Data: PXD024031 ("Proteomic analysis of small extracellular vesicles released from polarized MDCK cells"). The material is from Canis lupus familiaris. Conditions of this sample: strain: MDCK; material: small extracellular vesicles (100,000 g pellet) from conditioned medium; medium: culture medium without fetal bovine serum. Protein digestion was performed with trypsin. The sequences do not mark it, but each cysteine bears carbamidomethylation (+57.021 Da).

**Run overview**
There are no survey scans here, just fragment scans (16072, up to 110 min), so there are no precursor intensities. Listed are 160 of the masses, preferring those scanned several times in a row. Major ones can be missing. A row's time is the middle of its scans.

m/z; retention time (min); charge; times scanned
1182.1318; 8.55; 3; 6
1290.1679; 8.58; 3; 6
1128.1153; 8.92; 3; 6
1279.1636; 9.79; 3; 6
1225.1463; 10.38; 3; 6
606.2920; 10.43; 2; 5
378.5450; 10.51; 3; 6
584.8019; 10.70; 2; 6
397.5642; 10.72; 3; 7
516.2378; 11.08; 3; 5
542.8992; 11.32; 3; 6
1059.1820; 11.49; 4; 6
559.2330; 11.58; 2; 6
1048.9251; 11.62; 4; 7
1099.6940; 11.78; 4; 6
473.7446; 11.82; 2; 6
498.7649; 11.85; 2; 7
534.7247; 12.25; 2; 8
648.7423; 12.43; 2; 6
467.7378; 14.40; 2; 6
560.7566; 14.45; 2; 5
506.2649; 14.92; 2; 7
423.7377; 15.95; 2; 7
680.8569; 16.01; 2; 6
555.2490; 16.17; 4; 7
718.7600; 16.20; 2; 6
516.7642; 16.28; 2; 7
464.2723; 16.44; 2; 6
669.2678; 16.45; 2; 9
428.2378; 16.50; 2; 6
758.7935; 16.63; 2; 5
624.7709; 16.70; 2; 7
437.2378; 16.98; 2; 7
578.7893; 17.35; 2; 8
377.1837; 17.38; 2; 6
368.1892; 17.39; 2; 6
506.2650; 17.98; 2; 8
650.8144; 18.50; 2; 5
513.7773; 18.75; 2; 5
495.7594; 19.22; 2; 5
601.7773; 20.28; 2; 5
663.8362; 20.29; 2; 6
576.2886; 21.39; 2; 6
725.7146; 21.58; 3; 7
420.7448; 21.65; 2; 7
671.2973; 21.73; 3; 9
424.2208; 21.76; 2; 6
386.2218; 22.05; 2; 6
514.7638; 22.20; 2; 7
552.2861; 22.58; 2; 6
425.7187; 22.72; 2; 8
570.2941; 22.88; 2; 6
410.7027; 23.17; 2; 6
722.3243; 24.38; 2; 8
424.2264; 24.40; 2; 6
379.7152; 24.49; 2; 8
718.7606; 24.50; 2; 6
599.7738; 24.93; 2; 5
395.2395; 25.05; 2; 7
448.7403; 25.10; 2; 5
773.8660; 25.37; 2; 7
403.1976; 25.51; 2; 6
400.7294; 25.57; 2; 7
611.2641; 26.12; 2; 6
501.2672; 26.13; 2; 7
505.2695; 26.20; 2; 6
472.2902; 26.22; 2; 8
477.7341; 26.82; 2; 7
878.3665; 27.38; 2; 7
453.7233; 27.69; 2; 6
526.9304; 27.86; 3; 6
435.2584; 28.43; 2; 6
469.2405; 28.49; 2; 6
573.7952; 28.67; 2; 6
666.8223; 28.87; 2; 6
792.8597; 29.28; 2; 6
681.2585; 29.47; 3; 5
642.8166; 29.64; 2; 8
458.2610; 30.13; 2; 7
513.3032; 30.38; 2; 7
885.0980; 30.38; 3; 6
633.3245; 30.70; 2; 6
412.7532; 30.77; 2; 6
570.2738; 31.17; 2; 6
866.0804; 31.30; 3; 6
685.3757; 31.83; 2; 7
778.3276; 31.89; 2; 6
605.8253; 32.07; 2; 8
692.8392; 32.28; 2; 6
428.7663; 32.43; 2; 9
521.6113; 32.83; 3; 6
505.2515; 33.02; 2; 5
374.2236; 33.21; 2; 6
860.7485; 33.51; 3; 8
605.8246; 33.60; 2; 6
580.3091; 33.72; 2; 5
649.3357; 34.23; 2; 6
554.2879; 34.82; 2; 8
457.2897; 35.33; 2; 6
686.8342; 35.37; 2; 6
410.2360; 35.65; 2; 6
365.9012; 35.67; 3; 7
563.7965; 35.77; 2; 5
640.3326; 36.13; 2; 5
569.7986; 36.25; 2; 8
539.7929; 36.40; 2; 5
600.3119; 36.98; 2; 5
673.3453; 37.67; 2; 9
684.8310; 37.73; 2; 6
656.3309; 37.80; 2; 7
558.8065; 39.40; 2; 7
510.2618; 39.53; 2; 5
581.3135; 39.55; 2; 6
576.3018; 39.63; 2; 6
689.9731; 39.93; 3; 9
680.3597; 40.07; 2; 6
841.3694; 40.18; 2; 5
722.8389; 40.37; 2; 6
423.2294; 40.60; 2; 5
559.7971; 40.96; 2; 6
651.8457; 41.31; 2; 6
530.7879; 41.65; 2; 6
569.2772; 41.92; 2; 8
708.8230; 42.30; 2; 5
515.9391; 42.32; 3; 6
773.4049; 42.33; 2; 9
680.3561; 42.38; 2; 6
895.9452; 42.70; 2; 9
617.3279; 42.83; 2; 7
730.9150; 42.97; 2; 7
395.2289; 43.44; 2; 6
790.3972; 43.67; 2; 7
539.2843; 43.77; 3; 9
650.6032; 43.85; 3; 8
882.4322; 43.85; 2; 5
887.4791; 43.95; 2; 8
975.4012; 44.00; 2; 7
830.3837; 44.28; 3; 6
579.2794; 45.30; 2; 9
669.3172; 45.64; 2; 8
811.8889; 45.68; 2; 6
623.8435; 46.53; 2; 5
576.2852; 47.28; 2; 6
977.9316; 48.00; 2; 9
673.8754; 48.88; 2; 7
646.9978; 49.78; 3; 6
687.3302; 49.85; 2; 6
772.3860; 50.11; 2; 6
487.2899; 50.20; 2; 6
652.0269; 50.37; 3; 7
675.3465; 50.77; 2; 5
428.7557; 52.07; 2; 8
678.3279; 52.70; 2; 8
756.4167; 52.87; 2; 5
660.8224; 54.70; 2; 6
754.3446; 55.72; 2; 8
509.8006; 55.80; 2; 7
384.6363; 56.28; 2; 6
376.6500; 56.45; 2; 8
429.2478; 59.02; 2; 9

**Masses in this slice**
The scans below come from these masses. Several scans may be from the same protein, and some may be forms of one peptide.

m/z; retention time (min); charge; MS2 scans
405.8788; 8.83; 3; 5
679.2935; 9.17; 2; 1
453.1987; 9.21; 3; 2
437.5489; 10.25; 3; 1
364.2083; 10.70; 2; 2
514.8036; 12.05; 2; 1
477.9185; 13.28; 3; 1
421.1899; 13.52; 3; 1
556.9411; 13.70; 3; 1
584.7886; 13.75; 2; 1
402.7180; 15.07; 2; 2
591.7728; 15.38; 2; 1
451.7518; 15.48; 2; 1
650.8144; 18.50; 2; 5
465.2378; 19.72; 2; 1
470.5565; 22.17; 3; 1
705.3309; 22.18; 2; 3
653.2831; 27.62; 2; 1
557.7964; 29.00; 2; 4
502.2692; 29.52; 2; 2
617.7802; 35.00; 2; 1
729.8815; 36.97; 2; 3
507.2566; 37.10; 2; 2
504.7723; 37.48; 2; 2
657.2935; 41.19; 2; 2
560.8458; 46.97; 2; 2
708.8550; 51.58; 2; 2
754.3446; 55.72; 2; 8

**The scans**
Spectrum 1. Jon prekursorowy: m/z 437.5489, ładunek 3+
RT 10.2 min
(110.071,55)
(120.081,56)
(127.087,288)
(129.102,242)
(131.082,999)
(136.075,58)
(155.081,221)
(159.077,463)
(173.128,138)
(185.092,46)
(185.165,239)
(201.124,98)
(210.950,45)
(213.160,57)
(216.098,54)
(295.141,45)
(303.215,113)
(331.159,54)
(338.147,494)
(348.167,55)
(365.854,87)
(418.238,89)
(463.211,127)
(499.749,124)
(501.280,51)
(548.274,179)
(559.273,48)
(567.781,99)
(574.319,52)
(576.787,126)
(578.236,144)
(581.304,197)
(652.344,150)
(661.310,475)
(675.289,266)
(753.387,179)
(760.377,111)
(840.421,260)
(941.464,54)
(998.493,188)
Fragment ions: 303.215 y2+ +RK, 418.238 y3+ +D, 581.304 y4+ +Y, 652.344 y5+ +A, 753.387 y6+ +T, 840.421 y7+ +S, 941.464 y8+ +T, 998.493 y9+ +G, 499.749 y9++, 548.274 y10++ +P, 365.854 y10+++, 576.787 y11++ +G, 159.077 b2+ +SA, 216.098 b3+ +G, 129.102 y1-H2O+, 567.781 y11-H2O++, 295.141 b4-H2O+, 131.082 a2+, 127.087 GP-CO internal, 155.081 GP internal, 136.075 imm. Y
Best match: SAGPGTSTAYDRK (very strong, 99%)
From: Claudin-3 (CLDN3, Q95KM5)

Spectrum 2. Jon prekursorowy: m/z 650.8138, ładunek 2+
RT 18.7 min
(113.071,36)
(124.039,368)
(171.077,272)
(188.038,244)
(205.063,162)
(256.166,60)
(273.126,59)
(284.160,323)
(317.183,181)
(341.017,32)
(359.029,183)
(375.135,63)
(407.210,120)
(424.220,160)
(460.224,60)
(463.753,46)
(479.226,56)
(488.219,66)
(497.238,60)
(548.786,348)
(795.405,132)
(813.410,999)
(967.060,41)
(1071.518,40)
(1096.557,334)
Fragment ions: 813.410 y7+, 407.210 y7++, 1096.557 y10+ +PSV, 548.786 y10++, 205.063 b2+ +GM[Oxidation], 488.219 b5+ +PSV, 795.405 y7-H2O+, 424.220 b5-CH4SO+, 460.224 a5+, 284.160 PSV internal
Best match: GM[Oxidation]PSVPVPEESR (weak, 50%)
From: Solute carrier family 12 member 7 (A0A8C0TRI8), if the peptide is right

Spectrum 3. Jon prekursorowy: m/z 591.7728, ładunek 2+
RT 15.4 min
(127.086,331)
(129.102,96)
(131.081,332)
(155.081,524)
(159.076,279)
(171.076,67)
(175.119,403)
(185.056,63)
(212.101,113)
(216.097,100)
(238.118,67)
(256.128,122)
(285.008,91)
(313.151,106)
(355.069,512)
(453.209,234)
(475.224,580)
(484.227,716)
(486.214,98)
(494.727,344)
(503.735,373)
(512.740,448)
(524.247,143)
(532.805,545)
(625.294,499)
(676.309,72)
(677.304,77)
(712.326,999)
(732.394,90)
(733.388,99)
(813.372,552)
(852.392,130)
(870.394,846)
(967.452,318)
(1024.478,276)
Relative to scan 1, the neutral mass is about 128.09 Da lighter. Recurring here: scan 1's b2+ and b3+. Shifted by that mass: that scan's y2+ to 175.119 (y1+ here), y4+ to 453.209 (y3+ here), y5+ to 524.247 (y4+ here), y6+ to 625.294 (y5+ here), y7+ to 712.326 (y6+ here).
Fragment ions: 175.119 y1+ +R, 453.209 y3+ +YD, 524.247 y4+ +A, 625.294 y5+ +T, 712.326 y6+ +S, 813.372 y7+ +T, 870.394 y8+ +G, 967.452 y9+ +P, 484.227 y9++, 1024.478 y10+ +G, 512.740 y10++, 159.076 b2+ +SA, 216.097 b3+ +G, 313.151 b4+ +P, 852.392 y8-H2O+, 475.224 y9-H2O++, 503.735 y10-H2O++, 131.081 a2+, 127.086 GP-CO internal, 155.081 GP internal, 212.101 GPG internal, 238.118 PGT-H2O internal, 256.128 PGT internal
Best match: SAGPGTSTAYDR (very strong, 99%)
From: Claudin-3 (CLDN3, Q95KM5)

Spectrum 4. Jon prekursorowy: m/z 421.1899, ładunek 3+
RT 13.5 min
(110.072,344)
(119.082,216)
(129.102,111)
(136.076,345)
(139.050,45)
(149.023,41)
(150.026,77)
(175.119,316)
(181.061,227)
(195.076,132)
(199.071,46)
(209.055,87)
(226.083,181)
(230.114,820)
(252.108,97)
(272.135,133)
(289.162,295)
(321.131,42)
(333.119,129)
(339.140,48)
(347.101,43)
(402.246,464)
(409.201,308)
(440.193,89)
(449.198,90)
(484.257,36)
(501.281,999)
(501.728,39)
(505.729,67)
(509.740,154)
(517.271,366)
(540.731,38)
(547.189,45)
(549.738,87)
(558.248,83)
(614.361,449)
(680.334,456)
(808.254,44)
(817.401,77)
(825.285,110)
Fragment ions: 175.119 y1+ +R, 289.162 y2+ +N, 402.246 y3+ +L, 517.271 y4+ +D, 680.334 y5+ +Y, 817.401 y6+ +H, 409.201 y6++, 509.740 y8++ +SN, 272.135 y2-NH3+, 558.248 y9-NH3++, 226.083 b2-H2O+, 252.108 NH internal, 321.131 SNH-H2O internal, 339.140 SNH internal, 110.072 imm. H, 136.076 imm. Y
Best match: ENSNHYDLNR (very strong, 99%)
From: Carboxypeptidase M (A0A8C0QGC0)

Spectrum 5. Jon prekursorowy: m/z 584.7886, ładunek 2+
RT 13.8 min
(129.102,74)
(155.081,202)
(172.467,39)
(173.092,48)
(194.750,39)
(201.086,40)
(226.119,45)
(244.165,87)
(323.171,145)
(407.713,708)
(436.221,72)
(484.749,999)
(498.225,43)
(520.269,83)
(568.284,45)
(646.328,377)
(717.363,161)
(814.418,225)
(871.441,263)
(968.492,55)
Fragment ions: 646.328 y8+, 717.363 y9+ +A, 814.418 y10+ +P, 407.713 y10++, 871.441 y11+ +G, 436.221 y11++, 968.492 y12+ +P, 484.749 y12++, 520.269 y13++ +A, 201.086 b2+ +EA, 173.092 a2+, 155.081 PG internal, 226.119 APG internal, 323.171 APGP internal
Best match: EAPGPAGGGGVGSR (strong, 90%)
From: Telomerase RNA component interacting RNase (TRIR, A0A8C0Z5Z6)

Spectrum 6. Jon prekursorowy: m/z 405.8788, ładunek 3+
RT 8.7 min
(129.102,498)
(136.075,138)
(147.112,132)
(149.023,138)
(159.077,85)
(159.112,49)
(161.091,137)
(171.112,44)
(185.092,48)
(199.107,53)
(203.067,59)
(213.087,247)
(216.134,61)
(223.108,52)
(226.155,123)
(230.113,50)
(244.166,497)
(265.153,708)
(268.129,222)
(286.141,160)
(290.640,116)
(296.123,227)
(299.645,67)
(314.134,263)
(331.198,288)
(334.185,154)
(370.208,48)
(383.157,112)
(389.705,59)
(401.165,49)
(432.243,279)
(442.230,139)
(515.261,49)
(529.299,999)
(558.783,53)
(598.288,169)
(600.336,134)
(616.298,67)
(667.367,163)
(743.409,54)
Fragment ions: 147.112 y1+ +K, 244.166 y2+ +P, 331.198 y3+ +S, 432.243 y4+ +T, 529.299 y5+ +P, 265.153 y5++, 600.336 y6+ +A, 216.134 b2+ +SK, 616.298 b6+, 129.102 y1-H2O+, 226.155 y2-H2O+, 199.107 b2-NH3+, 598.288 b6-H2O+, 299.645 b6-H2O++, 159.077 SA internal, 185.092 SP internal, 213.087 PD internal, 268.129 PTS-H2O internal, 286.141 PTS internal, 296.123 PDT-H2O internal, 314.134 PDT internal, 401.165 PDTS internal, 442.230 KPDT internal
Best match: SKPDTSAPTSPK (very strong, 99%)
From: Calnexin (CANX, P24643)

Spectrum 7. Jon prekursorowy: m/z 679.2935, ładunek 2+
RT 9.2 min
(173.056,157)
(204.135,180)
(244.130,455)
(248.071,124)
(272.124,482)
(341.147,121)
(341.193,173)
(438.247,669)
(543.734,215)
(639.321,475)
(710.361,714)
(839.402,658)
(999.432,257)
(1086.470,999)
Fragment ions: 204.135 y2+ +GK, 341.193 y3+ +H, 438.247 y4+ +P, 639.321 y6+ +SN, 710.361 y7+ +A, 839.402 y8+ +E, 999.432 y9+ +C, 1086.470 y10+ +S, 543.734 y10++, 173.056 b2+ +DG, 272.124 b3+ +V, 341.147 b4-H2O+, 244.130 a3+, 248.071 SC internal
Best match: DGVSCEASNPHGK (very strong, 99%)
From: Basal cell adhesion molecule (BCAM, A0A8C0RAP6)

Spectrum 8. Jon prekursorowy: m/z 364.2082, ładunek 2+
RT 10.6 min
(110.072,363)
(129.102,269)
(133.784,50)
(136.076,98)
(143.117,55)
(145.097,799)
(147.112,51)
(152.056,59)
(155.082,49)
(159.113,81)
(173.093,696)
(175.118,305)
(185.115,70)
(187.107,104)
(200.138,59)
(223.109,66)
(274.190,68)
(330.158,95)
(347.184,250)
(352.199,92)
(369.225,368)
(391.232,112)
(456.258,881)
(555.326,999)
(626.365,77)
Fragment ions: 175.118 y1+ +R, 369.225 y3+ +PP, 456.258 y4+ +S, 555.326 y5+ +V, 626.365 y6+ +A, 173.093 b2+ +TA, 352.199 y3-NH3+, 155.082 b2-H2O+, 145.097 a2+, 159.113 VS-CO internal, 187.107 VS internal
Best match: TAVSPPR (very strong, 99%)
From: protein-lysine 6-oxidase (A0A8C0Z190)

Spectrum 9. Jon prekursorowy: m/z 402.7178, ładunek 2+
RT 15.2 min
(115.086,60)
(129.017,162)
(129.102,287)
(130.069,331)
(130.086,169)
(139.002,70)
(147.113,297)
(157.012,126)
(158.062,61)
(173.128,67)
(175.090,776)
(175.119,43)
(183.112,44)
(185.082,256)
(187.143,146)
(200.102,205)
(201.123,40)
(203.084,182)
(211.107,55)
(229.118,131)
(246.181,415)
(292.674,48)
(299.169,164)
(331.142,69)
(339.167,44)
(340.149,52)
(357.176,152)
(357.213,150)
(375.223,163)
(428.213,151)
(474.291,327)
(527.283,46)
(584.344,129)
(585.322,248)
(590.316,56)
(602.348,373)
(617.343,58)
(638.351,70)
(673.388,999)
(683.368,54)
Fragment ions: 147.113 y1+ +K, 246.181 y2+ +V, 375.223 y3+ +E, 474.291 y4+ +V, 602.348 y5+ +Q, 673.388 y6+ +A, 203.084 b2+ +MA, 331.142 b3+ +Q, 129.102 y1-H2O+, 130.086 y1-NH3+, 357.213 y3-H2O+, 584.344 y5-H2O+, 585.322 y5-NH3+, 292.674 y5-H2O++, 175.090 a2+, 200.102 AQ internal, 201.123 VE-CO internal, 211.107 VE-H2O internal, 229.118 VE internal, 299.169 AQV internal, 339.167 QVE-H2O internal, 357.176 QVE internal, 428.213 AQVE internal
Best match: MAQVEVK (very strong, 99%)
From: Laminin subunit beta-1 (LAMB1, A0A8C0PGS7)

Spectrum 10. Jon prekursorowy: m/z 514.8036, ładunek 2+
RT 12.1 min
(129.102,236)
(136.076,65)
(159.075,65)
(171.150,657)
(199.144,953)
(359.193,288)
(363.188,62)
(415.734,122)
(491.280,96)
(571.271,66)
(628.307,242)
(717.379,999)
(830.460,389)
Fragment ions: 363.188 y3+ +SEK, 491.280 y4+ +K, 717.379 y6+ +PE, 359.193 y6++, 830.460 y7+ +I, 415.734 y7++, 199.144 b2+ +VV, 129.102 y1-H2O+, 171.150 a2+, 571.271 PEKSE internal
Best match: VVIPEKSEK (very strong, 99%)
From: Carboxypeptidase M (A0A8C0QGC0)

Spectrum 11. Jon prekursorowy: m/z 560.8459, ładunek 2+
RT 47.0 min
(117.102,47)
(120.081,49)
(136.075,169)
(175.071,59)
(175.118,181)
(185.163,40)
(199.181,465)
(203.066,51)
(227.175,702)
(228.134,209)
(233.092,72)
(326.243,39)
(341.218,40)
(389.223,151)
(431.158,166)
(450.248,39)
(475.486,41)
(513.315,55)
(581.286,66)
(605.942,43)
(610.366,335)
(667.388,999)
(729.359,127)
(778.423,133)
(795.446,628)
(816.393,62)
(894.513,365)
Fragment ions: 175.118 y1+ +R, 513.315 y4+ +PQL, 610.366 y5+ +P, 667.388 y6+ +G, 795.446 y7+ +Q, 894.513 y8+ +V, 227.175 b2+ +LL, 326.243 b3+ +V, 778.423 y7-NH3+, 199.181 a2+, 228.134 VQ internal, 341.218 LVQ internal
Best match: LLVQGPPQLR (very strong, 99%)
From: Basal cell adhesion molecule (BCAM, A0A8C0RAP6)

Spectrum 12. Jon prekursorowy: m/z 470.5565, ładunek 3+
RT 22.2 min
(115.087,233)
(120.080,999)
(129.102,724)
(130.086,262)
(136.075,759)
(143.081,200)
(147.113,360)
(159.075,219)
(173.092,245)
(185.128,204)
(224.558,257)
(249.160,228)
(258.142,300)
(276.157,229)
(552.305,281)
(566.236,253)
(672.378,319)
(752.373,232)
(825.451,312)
Fragment ions: 147.113 y1+ +K, 276.157 y2+ +E, 552.305 y4+ +YI, 752.373 y6+ +AE, 143.081 b2+ +AA, 129.102 y1-H2O+, 130.086 y1-NH3+, 258.142 y2-H2O+, 115.087 a2+, 136.075 imm. Y
Best match: AAQNSGEAEYIEK (strong, 90%)
From: Laminin subunit beta-1 (LAMB1, A0A8C0PGS7)

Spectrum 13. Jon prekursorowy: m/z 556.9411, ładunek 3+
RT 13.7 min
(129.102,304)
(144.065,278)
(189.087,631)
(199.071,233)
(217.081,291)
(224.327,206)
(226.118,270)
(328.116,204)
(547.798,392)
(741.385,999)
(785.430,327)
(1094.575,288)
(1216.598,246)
Fragment ions: 741.385 y7+, 1094.575 y10+ +PQK, 547.798 y10++, 217.081 b2+ +DT, 129.102 y1-H2O+, 199.071 b2-H2O+, 328.116 b3-H2O+, 189.087 a2+, 226.118 QP internal
Best match: DTETQPQKPPEAAEK (weak, 60%)
From: Protein phosphatase 1 regulatory subunit 18 (PPP1R18, A0A8P0S6F7), if the peptide is right

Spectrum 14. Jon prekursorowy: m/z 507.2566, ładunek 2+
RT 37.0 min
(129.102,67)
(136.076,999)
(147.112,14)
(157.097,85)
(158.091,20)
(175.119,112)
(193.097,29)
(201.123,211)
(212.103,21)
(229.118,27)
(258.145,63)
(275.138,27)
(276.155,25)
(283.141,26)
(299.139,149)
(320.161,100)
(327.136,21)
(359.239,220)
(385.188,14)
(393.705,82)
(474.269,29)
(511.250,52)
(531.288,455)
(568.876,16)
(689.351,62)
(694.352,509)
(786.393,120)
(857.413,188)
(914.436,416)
Fragment ions: 175.119 y1+ +R, 359.239 y3+ +AL, 474.269 y4+ +D, 531.288 y5+ +G, 694.352 y6+ +Y, 857.413 y7+ +Y, 914.436 y8+ +G, 157.097 b2+ +VG, 320.161 b3+ +Y, 158.091 y1-NH3+, 129.102 a2+, 299.139 YY-CO internal, 327.136 YY internal, 136.076 imm. Y
Best match: VGYYGDALR (very strong, 99%)
From: Laminin subunit beta-1 (LAMB1, A0A8C0PGS7)

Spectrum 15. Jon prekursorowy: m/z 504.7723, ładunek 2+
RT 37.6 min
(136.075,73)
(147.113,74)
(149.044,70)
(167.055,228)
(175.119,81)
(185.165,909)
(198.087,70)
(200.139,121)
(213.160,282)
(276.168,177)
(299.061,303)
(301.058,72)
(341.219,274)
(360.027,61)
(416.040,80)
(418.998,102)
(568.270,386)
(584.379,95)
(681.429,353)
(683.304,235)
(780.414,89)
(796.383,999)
Fragment ions: 175.119 y1+ +R, 276.168 y2+ +T, 568.270 y4+ +YE, 683.304 y5+ +D, 796.383 y6+ +L, 213.160 b2+ +VI, 185.165 a2+, 136.075 imm. Y
Best match: VILDYETR (very strong, 99%)
From: Purine nucleoside phosphorylase (PNP, A0A8C0MLT7)

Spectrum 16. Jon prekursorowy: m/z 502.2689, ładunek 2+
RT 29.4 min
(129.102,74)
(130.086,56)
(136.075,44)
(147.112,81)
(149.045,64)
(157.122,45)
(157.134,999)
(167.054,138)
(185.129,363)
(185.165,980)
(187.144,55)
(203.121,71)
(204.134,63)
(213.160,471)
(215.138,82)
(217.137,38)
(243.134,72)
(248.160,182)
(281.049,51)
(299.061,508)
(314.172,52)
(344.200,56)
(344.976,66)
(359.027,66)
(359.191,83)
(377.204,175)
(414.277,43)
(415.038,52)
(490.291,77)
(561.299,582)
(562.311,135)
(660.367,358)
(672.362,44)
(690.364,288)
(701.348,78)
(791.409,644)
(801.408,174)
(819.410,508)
Fragment ions: 147.112 y1+ +K, 248.160 y2+ +T, 377.204 y3+ +E, 490.291 y4+ +L, 690.364 y6+ +EA, 819.410 y7+ +E, 185.129 b2+ +AL, 314.172 b3+ +E, 129.102 y1-H2O+, 130.086 y1-NH3+, 359.191 y3-H2O+, 672.362 y6-H2O+, 801.408 y7-H2O+, 157.134 a2+
Best match: ALEEALETK (very strong, 99%)
From: Myosin-10 (MYH10, A0A8C0LXI3)
Probably co-isolated: VIMVGSGGVGK, 2+, precursor 502.28. Ions: 204.134 y2+, 213.160 b2+, 344.200 b3+, 561.299 y7+, 660.367 y8+, 791.409 y9+

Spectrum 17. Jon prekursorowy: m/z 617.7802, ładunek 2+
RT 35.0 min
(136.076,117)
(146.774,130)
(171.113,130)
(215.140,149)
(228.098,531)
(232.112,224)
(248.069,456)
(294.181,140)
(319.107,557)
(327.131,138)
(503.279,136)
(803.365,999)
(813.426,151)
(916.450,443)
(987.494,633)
Fragment ions: 803.365 y6+, 916.450 y7+ +I, 987.494 y8+ +A, 248.069 b2+ +SC, 319.107 b3+ +A, 136.076 imm. Y
Best match: SCAINYTSYR (strong, 90%)
From: Terpene cyclase/mutase family member (LSS, A0A8C0TB38)

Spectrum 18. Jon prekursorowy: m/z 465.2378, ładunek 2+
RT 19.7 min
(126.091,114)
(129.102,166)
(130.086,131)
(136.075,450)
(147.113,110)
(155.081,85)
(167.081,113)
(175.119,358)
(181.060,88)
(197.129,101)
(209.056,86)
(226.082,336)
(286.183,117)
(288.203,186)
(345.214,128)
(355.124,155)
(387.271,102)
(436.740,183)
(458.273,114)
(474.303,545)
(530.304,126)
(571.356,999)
Fragment ions: 175.119 y1+ +R, 288.203 y2+ +L, 387.271 y3+ +V, 474.303 y4+ +S, 571.356 y5+ +P, 286.183 y5++, 226.082 b2-H2O+
Best match: ENDPSVLR (very strong, 99%)
From: Acetyl-CoA carboxylase 1 (ACACA, A0A8C0RX08)

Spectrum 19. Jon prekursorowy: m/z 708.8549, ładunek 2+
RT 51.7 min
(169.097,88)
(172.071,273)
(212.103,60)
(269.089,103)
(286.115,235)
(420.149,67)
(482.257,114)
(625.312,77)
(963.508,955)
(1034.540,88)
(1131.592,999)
Fragment ions: 625.312 y4+, 963.508 y7+ +PQI, 482.257 y7++, 1034.540 y8+ +A, 1131.592 y9+ +P, 172.071 b2+ +NG, 286.115 b3+ +N, 269.089 b3-NH3+, 169.097 PA internal, 212.103 NP internal
Best match: NGNPAPQITWYR (strong, 90%)
From: Basal cell adhesion molecule (BCAM, A0A8C0RAP6)

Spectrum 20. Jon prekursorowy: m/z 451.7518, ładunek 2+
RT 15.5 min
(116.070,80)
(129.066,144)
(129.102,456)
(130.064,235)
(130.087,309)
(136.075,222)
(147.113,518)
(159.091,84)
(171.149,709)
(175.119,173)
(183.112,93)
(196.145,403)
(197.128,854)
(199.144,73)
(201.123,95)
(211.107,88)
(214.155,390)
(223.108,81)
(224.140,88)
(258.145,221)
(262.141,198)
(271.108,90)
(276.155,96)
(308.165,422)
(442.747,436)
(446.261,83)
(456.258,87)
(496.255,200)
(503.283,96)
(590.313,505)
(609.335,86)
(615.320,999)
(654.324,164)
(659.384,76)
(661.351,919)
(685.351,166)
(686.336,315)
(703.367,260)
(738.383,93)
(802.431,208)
Fragment ions: 147.113 y1+ +K, 276.155 y2+ +E, 503.283 y4+ +NL, 590.313 y5+ +S, 661.351 y6+ +A, 129.102 y1-H2O+, 130.087 y1-NH3+, 258.145 y2-H2O+, 224.140 b2-H2O+, 496.255 b5-H2O+, 609.335 b6-H2O+, 738.383 b7-H2O+, 214.155 a2+, 442.747 p-H2O++
Best match: QIASNLEK (very strong, 99%)
From: Myosin-10 (MYH10, A0A8C0LXI3)

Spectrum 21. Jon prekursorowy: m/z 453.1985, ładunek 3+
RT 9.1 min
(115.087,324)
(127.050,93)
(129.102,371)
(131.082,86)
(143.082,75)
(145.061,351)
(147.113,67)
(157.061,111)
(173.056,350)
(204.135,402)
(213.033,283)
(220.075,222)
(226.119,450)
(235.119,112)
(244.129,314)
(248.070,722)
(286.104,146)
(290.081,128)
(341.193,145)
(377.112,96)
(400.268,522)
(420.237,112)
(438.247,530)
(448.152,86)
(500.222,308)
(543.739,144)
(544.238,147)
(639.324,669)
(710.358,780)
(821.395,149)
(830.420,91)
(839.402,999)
The same neutral mass as scan 7, at another charge and at about the same time. The peaks in common include that scan's b2+, y2+, y3+, y4+, y6+, y7+, y8+ and y10++.
Fragment ions: 147.113 y1+ +K, 204.135 y2+ +G, 341.193 y3+ +H, 438.247 y4+ +P, 639.324 y6+ +SN, 710.358 y7+ +A, 839.402 y8+ +E, 500.222 y9++ +C, 543.739 y10++ +S, 173.056 b2+ +DG, 129.102 y1-H2O+, 420.237 y4-H2O+, 821.395 y8-H2O+, 145.061 a2+, 244.129 a3+, 220.075 SC-CO internal, 235.119 PH internal, 248.070 SC internal, 290.081 CE internal, 377.112 SCE internal, 448.152 SCEA internal, 544.238 y10++ 13C
Best match: DGVSCEASNPHGK (very strong, 99%)
From: Basal cell adhesion molecule (BCAM, A0A8C0RAP6)

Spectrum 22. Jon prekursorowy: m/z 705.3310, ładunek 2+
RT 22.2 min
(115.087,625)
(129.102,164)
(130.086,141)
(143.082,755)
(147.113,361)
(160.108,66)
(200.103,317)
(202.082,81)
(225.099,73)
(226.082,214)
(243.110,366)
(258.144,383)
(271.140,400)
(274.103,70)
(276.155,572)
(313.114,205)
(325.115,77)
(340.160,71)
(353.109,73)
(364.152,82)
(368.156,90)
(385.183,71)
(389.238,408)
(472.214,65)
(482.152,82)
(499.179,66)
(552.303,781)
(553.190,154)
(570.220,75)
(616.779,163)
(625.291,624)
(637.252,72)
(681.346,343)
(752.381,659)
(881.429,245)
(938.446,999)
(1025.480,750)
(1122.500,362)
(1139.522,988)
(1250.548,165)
Same neutral mass as scan 12, in a different charge state and at about the same time. Shared peaks include that scan's b2+, y1+, y2+, y4+ and y6+.
Fragment ions: 147.113 y1+ +K, 276.155 y2+ +E, 389.238 y3+ +I, 552.303 y4+ +Y, 681.346 y5+ +E, 752.381 y6+ +A, 881.429 y7+ +E, 938.446 y8+ +G, 1025.480 y9+ +S, 1139.522 y10+ +N, 143.082 b2+ +AA, 271.140 b3+ +Q, 385.183 b4+ +N, 472.214 b5+ +S, 129.102 y1-H2O+, 130.086 y1-NH3+, 258.144 y2-H2O+, 1122.500 y10-NH3+, 1250.548 y11-NH3+, 625.291 y11-H2O++, 368.156 b4-NH3+, 115.087 a2+, 200.103 AQ internal, 202.082 NS internal, 243.110 QN internal, 274.103 SGE internal, 364.152 AEY internal
Best match: AAQNSGEAEYIEK (very strong, 99%)
From: Laminin subunit beta-1 (LAMB1, A0A8C0PGS7)

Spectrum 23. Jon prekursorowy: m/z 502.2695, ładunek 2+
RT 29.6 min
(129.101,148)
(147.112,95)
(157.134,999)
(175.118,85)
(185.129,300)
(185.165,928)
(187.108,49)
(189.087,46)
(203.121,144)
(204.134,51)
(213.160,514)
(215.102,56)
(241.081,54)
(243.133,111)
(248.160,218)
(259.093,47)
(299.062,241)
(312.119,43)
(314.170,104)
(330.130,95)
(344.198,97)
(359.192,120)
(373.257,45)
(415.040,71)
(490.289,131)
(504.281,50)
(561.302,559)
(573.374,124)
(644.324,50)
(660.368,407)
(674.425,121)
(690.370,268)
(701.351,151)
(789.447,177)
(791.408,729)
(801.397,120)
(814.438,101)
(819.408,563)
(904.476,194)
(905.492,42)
The same precursor as scan 16 and at about the same time. The peaks in common include that scan's b2+, b3+, y1+, y2+, y4+, y6+ and y7+.
Fragment ions: 147.112 y1+ +K, 248.160 y2+ +T, 490.289 y4+ +LE, 690.370 y6+ +EA, 819.408 y7+ +E, 185.129 b2+ +AL, 314.170 b3+ +E, 129.101 y1-H2O+, 359.192 y3-H2O+, 801.397 y7-H2O+, 157.134 a2+, 312.119 EEA-H2O internal, 330.130 EEA internal
Best match: ALEEALETK (very strong, 99%)
From: Myosin-10 (MYH10, A0A8C0LXI3)
Probably co-isolated: VIMVGSGGVGK, 2+, precursor 502.28. Ions: 204.134 y2+, 213.160 b2+, 344.198 b3+, 504.281 y6+, 561.302 y7+, 660.368 y8+, 791.408 y9+

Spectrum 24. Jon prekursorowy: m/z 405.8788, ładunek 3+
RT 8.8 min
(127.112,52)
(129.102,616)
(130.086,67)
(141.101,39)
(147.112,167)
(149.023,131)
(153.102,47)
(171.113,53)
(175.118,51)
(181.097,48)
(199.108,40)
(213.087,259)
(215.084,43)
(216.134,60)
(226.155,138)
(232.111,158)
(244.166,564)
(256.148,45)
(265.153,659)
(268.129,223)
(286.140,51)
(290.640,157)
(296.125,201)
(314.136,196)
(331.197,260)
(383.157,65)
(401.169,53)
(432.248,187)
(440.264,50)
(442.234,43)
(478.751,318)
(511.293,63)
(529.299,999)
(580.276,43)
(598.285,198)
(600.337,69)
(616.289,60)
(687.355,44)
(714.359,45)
The same precursor as scan 6 and at about the same time. The peaks in common include that scan's b6+, y1+, y2+, y3+, y4+, y5+, y5++ and y6+.
Fragment ions: 147.112 y1+ +K, 244.166 y2+ +P, 331.197 y3+ +S, 432.248 y4+ +T, 529.299 y5+ +P, 265.153 y5++, 600.337 y6+ +A, 216.134 b2+ +SK, 616.289 b6+, 129.102 y1-H2O+, 130.086 y1-NH3+, 226.155 y2-H2O+, 511.293 y5-H2O+, 256.148 y5-H2O++, 199.108 b2-NH3+, 598.285 b6-H2O+, 213.087 PD internal, 268.129 PTS-H2O internal, 286.140 PTS internal, 296.125 PDT-H2O internal, 314.136 PDT internal, 401.169 PDTS internal
Best match: SKPDTSAPTSPK (very strong, 99%)
From: Calnexin (CANX, P24643)

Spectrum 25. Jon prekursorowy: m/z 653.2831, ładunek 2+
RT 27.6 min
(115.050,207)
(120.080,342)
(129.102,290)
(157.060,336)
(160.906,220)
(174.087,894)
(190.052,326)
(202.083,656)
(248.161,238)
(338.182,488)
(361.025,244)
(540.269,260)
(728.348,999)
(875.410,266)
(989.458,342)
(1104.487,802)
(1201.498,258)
Fragment ions: 248.161 y2+ +TK, 540.269 y4+ +YE, 728.348 y6+ +ST, 875.410 y7+ +F, 989.458 y9+ +GG, 1104.487 y10+ +D, 202.083 b2+ +NS, 129.102 y1-H2O+, 174.087 a2+, 115.050 GG internal, 120.080 imm. F
Best match: NSDGGFSTYETK (very strong, 99%)
From: Terpene cyclase/mutase family member (LSS, A0A8C0TB38)

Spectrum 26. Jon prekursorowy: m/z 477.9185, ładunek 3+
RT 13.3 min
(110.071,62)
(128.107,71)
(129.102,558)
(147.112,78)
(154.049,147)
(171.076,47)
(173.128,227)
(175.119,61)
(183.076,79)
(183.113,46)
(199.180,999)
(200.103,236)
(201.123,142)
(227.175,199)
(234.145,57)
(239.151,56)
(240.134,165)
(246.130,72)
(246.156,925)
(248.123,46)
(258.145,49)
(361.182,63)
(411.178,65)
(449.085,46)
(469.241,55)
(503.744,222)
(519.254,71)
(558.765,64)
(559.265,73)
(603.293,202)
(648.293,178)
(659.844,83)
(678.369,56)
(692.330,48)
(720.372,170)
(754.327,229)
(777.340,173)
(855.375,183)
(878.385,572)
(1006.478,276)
Fragment ions: 175.119 y1+ +R, 246.156 y2+ +A, 361.182 y3+ +D, 519.254 y5+ +SA, 648.293 y6+ +E, 777.340 y7+ +E, 878.385 y8+ +T, 1006.478 y9+ +K, 503.744 y9++, 603.293 y11++ +AQ, 227.175 b2+ +LI, 558.765 y10-H2O++, 559.265 y10-NH3++, 199.180 a2+, 200.103 AQ internal
Best match: LIAQKTEESADAR (very strong, 99%)
From: Laminin subunit beta-1 (LAMB1, A0A8C0PGS7)

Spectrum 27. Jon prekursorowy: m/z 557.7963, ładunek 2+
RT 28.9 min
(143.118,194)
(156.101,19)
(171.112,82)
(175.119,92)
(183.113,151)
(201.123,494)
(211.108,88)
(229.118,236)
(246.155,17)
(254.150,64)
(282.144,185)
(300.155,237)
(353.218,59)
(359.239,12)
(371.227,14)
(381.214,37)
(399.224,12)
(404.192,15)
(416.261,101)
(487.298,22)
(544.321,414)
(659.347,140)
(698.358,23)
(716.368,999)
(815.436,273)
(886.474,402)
Fragment ions: 175.119 y1+ +R, 246.155 y2+ +A, 359.239 y3+ +L, 416.261 y4+ +G, 487.298 y5+ +A, 544.321 y6+ +G, 659.347 y7+ +D, 716.368 y8+ +G, 815.436 y9+ +V, 886.474 y10+ +A, 229.118 b2+ +EV, 300.155 b3+ +A, 399.224 b4+ +V, 698.358 y8-H2O+, 211.108 b2-H2O+, 282.144 b3-H2O+, 381.214 b4-H2O+, 201.123 a2+, 371.227 a4+, 143.118 VA-CO internal, 171.112 VA internal
Best match: EVAVGDGAGLAR (very strong, 99%)
From: protein-lysine 6-oxidase (A0A8C0Z190)

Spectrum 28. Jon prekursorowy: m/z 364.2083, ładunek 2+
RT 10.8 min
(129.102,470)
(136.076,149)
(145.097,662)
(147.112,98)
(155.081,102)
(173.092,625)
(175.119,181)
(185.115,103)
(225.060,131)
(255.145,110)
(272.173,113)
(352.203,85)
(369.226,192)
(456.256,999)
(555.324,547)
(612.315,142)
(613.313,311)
The same precursor as scan 8 and at about the same time. Recurring here: that scan's b2+, y1+, y3+, y4+ and y5+.
Fragment ions: 175.119 y1+ +R, 272.173 y2+ +P, 369.226 y3+ +P, 456.256 y4+ +S, 555.324 y5+ +V, 173.092 b2+ +TA, 255.145 y2-NH3+, 352.203 y3-NH3+, 155.081 b2-H2O+, 145.097 a2+
Best match: TAVSPPR (very strong, 99%)
From: protein-lysine 6-oxidase (A0A8C0Z190)

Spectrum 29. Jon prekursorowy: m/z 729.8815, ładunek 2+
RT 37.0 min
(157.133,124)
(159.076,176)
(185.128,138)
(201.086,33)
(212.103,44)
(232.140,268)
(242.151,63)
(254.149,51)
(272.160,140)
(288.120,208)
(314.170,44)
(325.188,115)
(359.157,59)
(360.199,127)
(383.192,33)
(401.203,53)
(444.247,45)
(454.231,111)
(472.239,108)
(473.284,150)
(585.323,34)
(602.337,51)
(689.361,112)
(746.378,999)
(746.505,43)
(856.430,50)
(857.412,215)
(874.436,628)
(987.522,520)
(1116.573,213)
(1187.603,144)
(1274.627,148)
Fragment ions: 232.140 y2+ +GR, 360.199 y3+ +Q, 473.284 y4+ +L, 689.361 y6+ +SE, 746.378 y7+ +G, 874.436 y8+ +Q, 987.522 y9+ +L, 1116.573 y10+ +E, 1187.603 y11+ +A, 1274.627 y12+ +S, 185.128 b2+ +LA, 272.160 b3+ +S, 472.239 b5+ +AE, 585.323 b6+ +L, 856.430 y8-H2O+, 857.412 y8-NH3+, 254.149 b3-H2O+, 325.188 b4-H2O+, 454.231 b5-H2O+, 157.133 a2+, 444.247 a5+, 159.076 AS internal, 201.086 AE internal, 242.151 LQ internal, 288.120 SAE internal, 314.170 AEL internal, 359.157 ASAE internal, 401.203 SAEL internal
Best match: LASAELQGSELQGR (very strong, 99%)
From: Basal cell adhesion molecule (BCAM, A0A8C0RAP6)

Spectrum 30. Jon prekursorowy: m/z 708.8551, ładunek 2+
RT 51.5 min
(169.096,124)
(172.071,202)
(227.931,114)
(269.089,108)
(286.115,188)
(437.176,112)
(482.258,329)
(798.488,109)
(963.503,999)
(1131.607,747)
Same precursor as scan 19 and at about the same time. Shared peaks include that scan's b2+, b3+, y7+, y7++ and y9+.
Fragment ions: 963.503 y7+, 482.258 y7++, 1131.607 y9+ +PA, 172.071 b2+ +NG, 286.115 b3+ +N, 269.089 b3-NH3+, 437.176 b5-NH3+, 169.096 PA internal
Best match: NGNPAPQITWYR (strong, 90%)
From: Basal cell adhesion molecule (BCAM, A0A8C0RAP6)

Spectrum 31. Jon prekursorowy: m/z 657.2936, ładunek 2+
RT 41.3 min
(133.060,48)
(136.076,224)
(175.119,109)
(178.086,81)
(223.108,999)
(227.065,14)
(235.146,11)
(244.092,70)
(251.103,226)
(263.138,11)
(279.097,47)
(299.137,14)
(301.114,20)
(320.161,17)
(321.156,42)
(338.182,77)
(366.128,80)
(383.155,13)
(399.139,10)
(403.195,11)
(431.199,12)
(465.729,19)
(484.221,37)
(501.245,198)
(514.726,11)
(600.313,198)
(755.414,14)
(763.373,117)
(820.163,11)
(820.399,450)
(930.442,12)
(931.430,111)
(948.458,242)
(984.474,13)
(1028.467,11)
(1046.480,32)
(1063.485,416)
Fragment ions: 175.119 y1+ +R, 338.182 y2+ +Y, 501.245 y3+ +Y, 600.313 y4+ +V, 763.373 y5+ +Y, 820.399 y6+ +G, 948.458 y7+ +Q, 1063.485 y8+ +D, 251.103 b2+ +SY, 366.128 b3+ +D, 321.156 y2-NH3+, 484.221 y3-NH3+, 931.430 y7-NH3+, 223.108 a2+, 235.146 YV-CO internal, 244.092 DQ internal, 263.138 YV internal, 279.097 YD internal, 301.114 DQG internal, 320.161 GYV internal, 136.076 imm. Y
Best match: SYDQGYVYYR (very strong, 99%)
From: protein-lysine 6-oxidase (A0A8C0Z190)

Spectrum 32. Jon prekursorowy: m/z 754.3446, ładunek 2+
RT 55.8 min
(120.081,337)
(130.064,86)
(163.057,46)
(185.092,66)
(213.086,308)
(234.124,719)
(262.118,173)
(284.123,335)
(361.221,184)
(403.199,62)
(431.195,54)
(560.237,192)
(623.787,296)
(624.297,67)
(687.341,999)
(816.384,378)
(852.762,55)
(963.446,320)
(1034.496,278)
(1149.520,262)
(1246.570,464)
Fragment ions: 361.221 y3+ +VSR, 687.341 y6+ +PND, 816.384 y7+ +E, 963.446 y8+ +F, 1034.496 y9+ +A, 1149.520 y10+ +D, 1246.570 y11+ +P, 623.787 y11++, 262.118 b2+ +NF, 234.124 a2+, 185.092 PD-CO internal, 213.086 PD internal, 284.123 PDA internal, 431.195 FPDA internal, 560.237 PDAFE internal, 120.081 imm. F
Best match: NFPDAFEPNDVSR (very strong, 99%)
From: Carboxypeptidase M (A0A8C0QGC0)

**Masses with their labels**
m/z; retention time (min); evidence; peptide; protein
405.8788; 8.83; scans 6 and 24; SKPDTSAPTSPK; CANX
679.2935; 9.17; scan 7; DGVSCEASNPHGK; BCAM
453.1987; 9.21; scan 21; DGVSCEASNPHGK; BCAM
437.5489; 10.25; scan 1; SAGPGTSTAYDRK; CLDN3
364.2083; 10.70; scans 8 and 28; TAVSPPR; protein-lysine 6-oxidase (A0A8C0Z190)
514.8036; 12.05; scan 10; VVIPEKSEK; Carboxypeptidase M (A0A8C0QGC0)
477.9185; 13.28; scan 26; LIAQKTEESADAR; LAMB1
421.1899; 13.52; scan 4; ENSNHYDLNR; Carboxypeptidase M (A0A8C0QGC0)
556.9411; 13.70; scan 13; DTETQPQKPPEAAEK (uncertain); PPP1R18, if the peptide is right
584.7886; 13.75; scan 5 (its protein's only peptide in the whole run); EAPGPAGGGGVGSR; TRIR (rests on one peptide)
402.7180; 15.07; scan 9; MAQVEVK; LAMB1
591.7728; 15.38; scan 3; SAGPGTSTAYDR; CLDN3
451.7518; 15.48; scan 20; QIASNLEK; MYH10
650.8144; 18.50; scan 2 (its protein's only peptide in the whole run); GM[Oxidation]PSVPVPEESR (uncertain); Solute carrier family 12 member 7 (A0A8C0TRI8), if the peptide is right (rests on one peptide)
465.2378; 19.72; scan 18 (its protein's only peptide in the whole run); ENDPSVLR; ACACA (rests on one peptide)
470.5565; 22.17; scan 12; AAQNSGEAEYIEK; LAMB1
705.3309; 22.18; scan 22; AAQNSGEAEYIEK; LAMB1
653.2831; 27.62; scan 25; NSDGGFSTYETK; LSS
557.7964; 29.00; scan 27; EVAVGDGAGLAR; protein-lysine 6-oxidase (A0A8C0Z190)
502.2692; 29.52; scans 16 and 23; ALEEALETK; MYH10
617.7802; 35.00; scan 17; SCAINYTSYR; LSS
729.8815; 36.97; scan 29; LASAELQGSELQGR; BCAM
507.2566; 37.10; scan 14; VGYYGDALR; LAMB1
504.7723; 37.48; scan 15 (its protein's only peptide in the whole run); VILDYETR; PNP (rests on one peptide)
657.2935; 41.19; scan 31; SYDQGYVYYR; protein-lysine 6-oxidase (A0A8C0Z190)
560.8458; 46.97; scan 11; LLVQGPPQLR; BCAM
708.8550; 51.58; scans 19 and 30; NGNPAPQITWYR; BCAM
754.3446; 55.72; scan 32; NFPDAFEPNDVSR; Carboxypeptidase M (A0A8C0QGC0)

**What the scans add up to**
- Scans 1 and 3: 2 peptides of Claudin-3 (CLDN3, Q95KM5). These scans cover residues 203-215 of its 218 residues.
- Scans 4, 10 and 32: 3 peptides of Carboxypeptidase M (A0A8C0QGC0). These scans cover residues 238-260 and 469-477 of its 536 residues.
- Scans 7, 11, 19, 21, 29 and 30: 4 peptides of Basal cell adhesion molecule (BCAM, A0A8C0RAP6). These scans cover residues 78-91, 176-187, 442-451 and 518-530 of its 628 residues.
- Scans 8, 27, 28 and 31: 3 peptides of protein-lysine 6-oxidase (A0A8C0Z190). These scans cover residues 150-161, 164-170 and 221-230 of its 763 residues.
- Scans 9, 12, 14, 22 and 26: 4 peptides of Laminin subunit beta-1 (LAMB1, A0A8C0PGS7). These scans cover residues 1155-1163, 1405-1411, 1803-1815 and 1845-1857 of its 1927 residues.
- Scans 16, 20 and 23: 2 peptides of Myosin-10 (MYH10, A0A8C0LXI3). These scans cover residues 1664-1671 and 1714-1722 of its 2199 residues.
- Scans 17 and 25: 2 peptides of Terpene cyclase/mutase family member (LSS, A0A8C0TB38). These scans cover residues 644-655 and 848-857 of its 881 residues.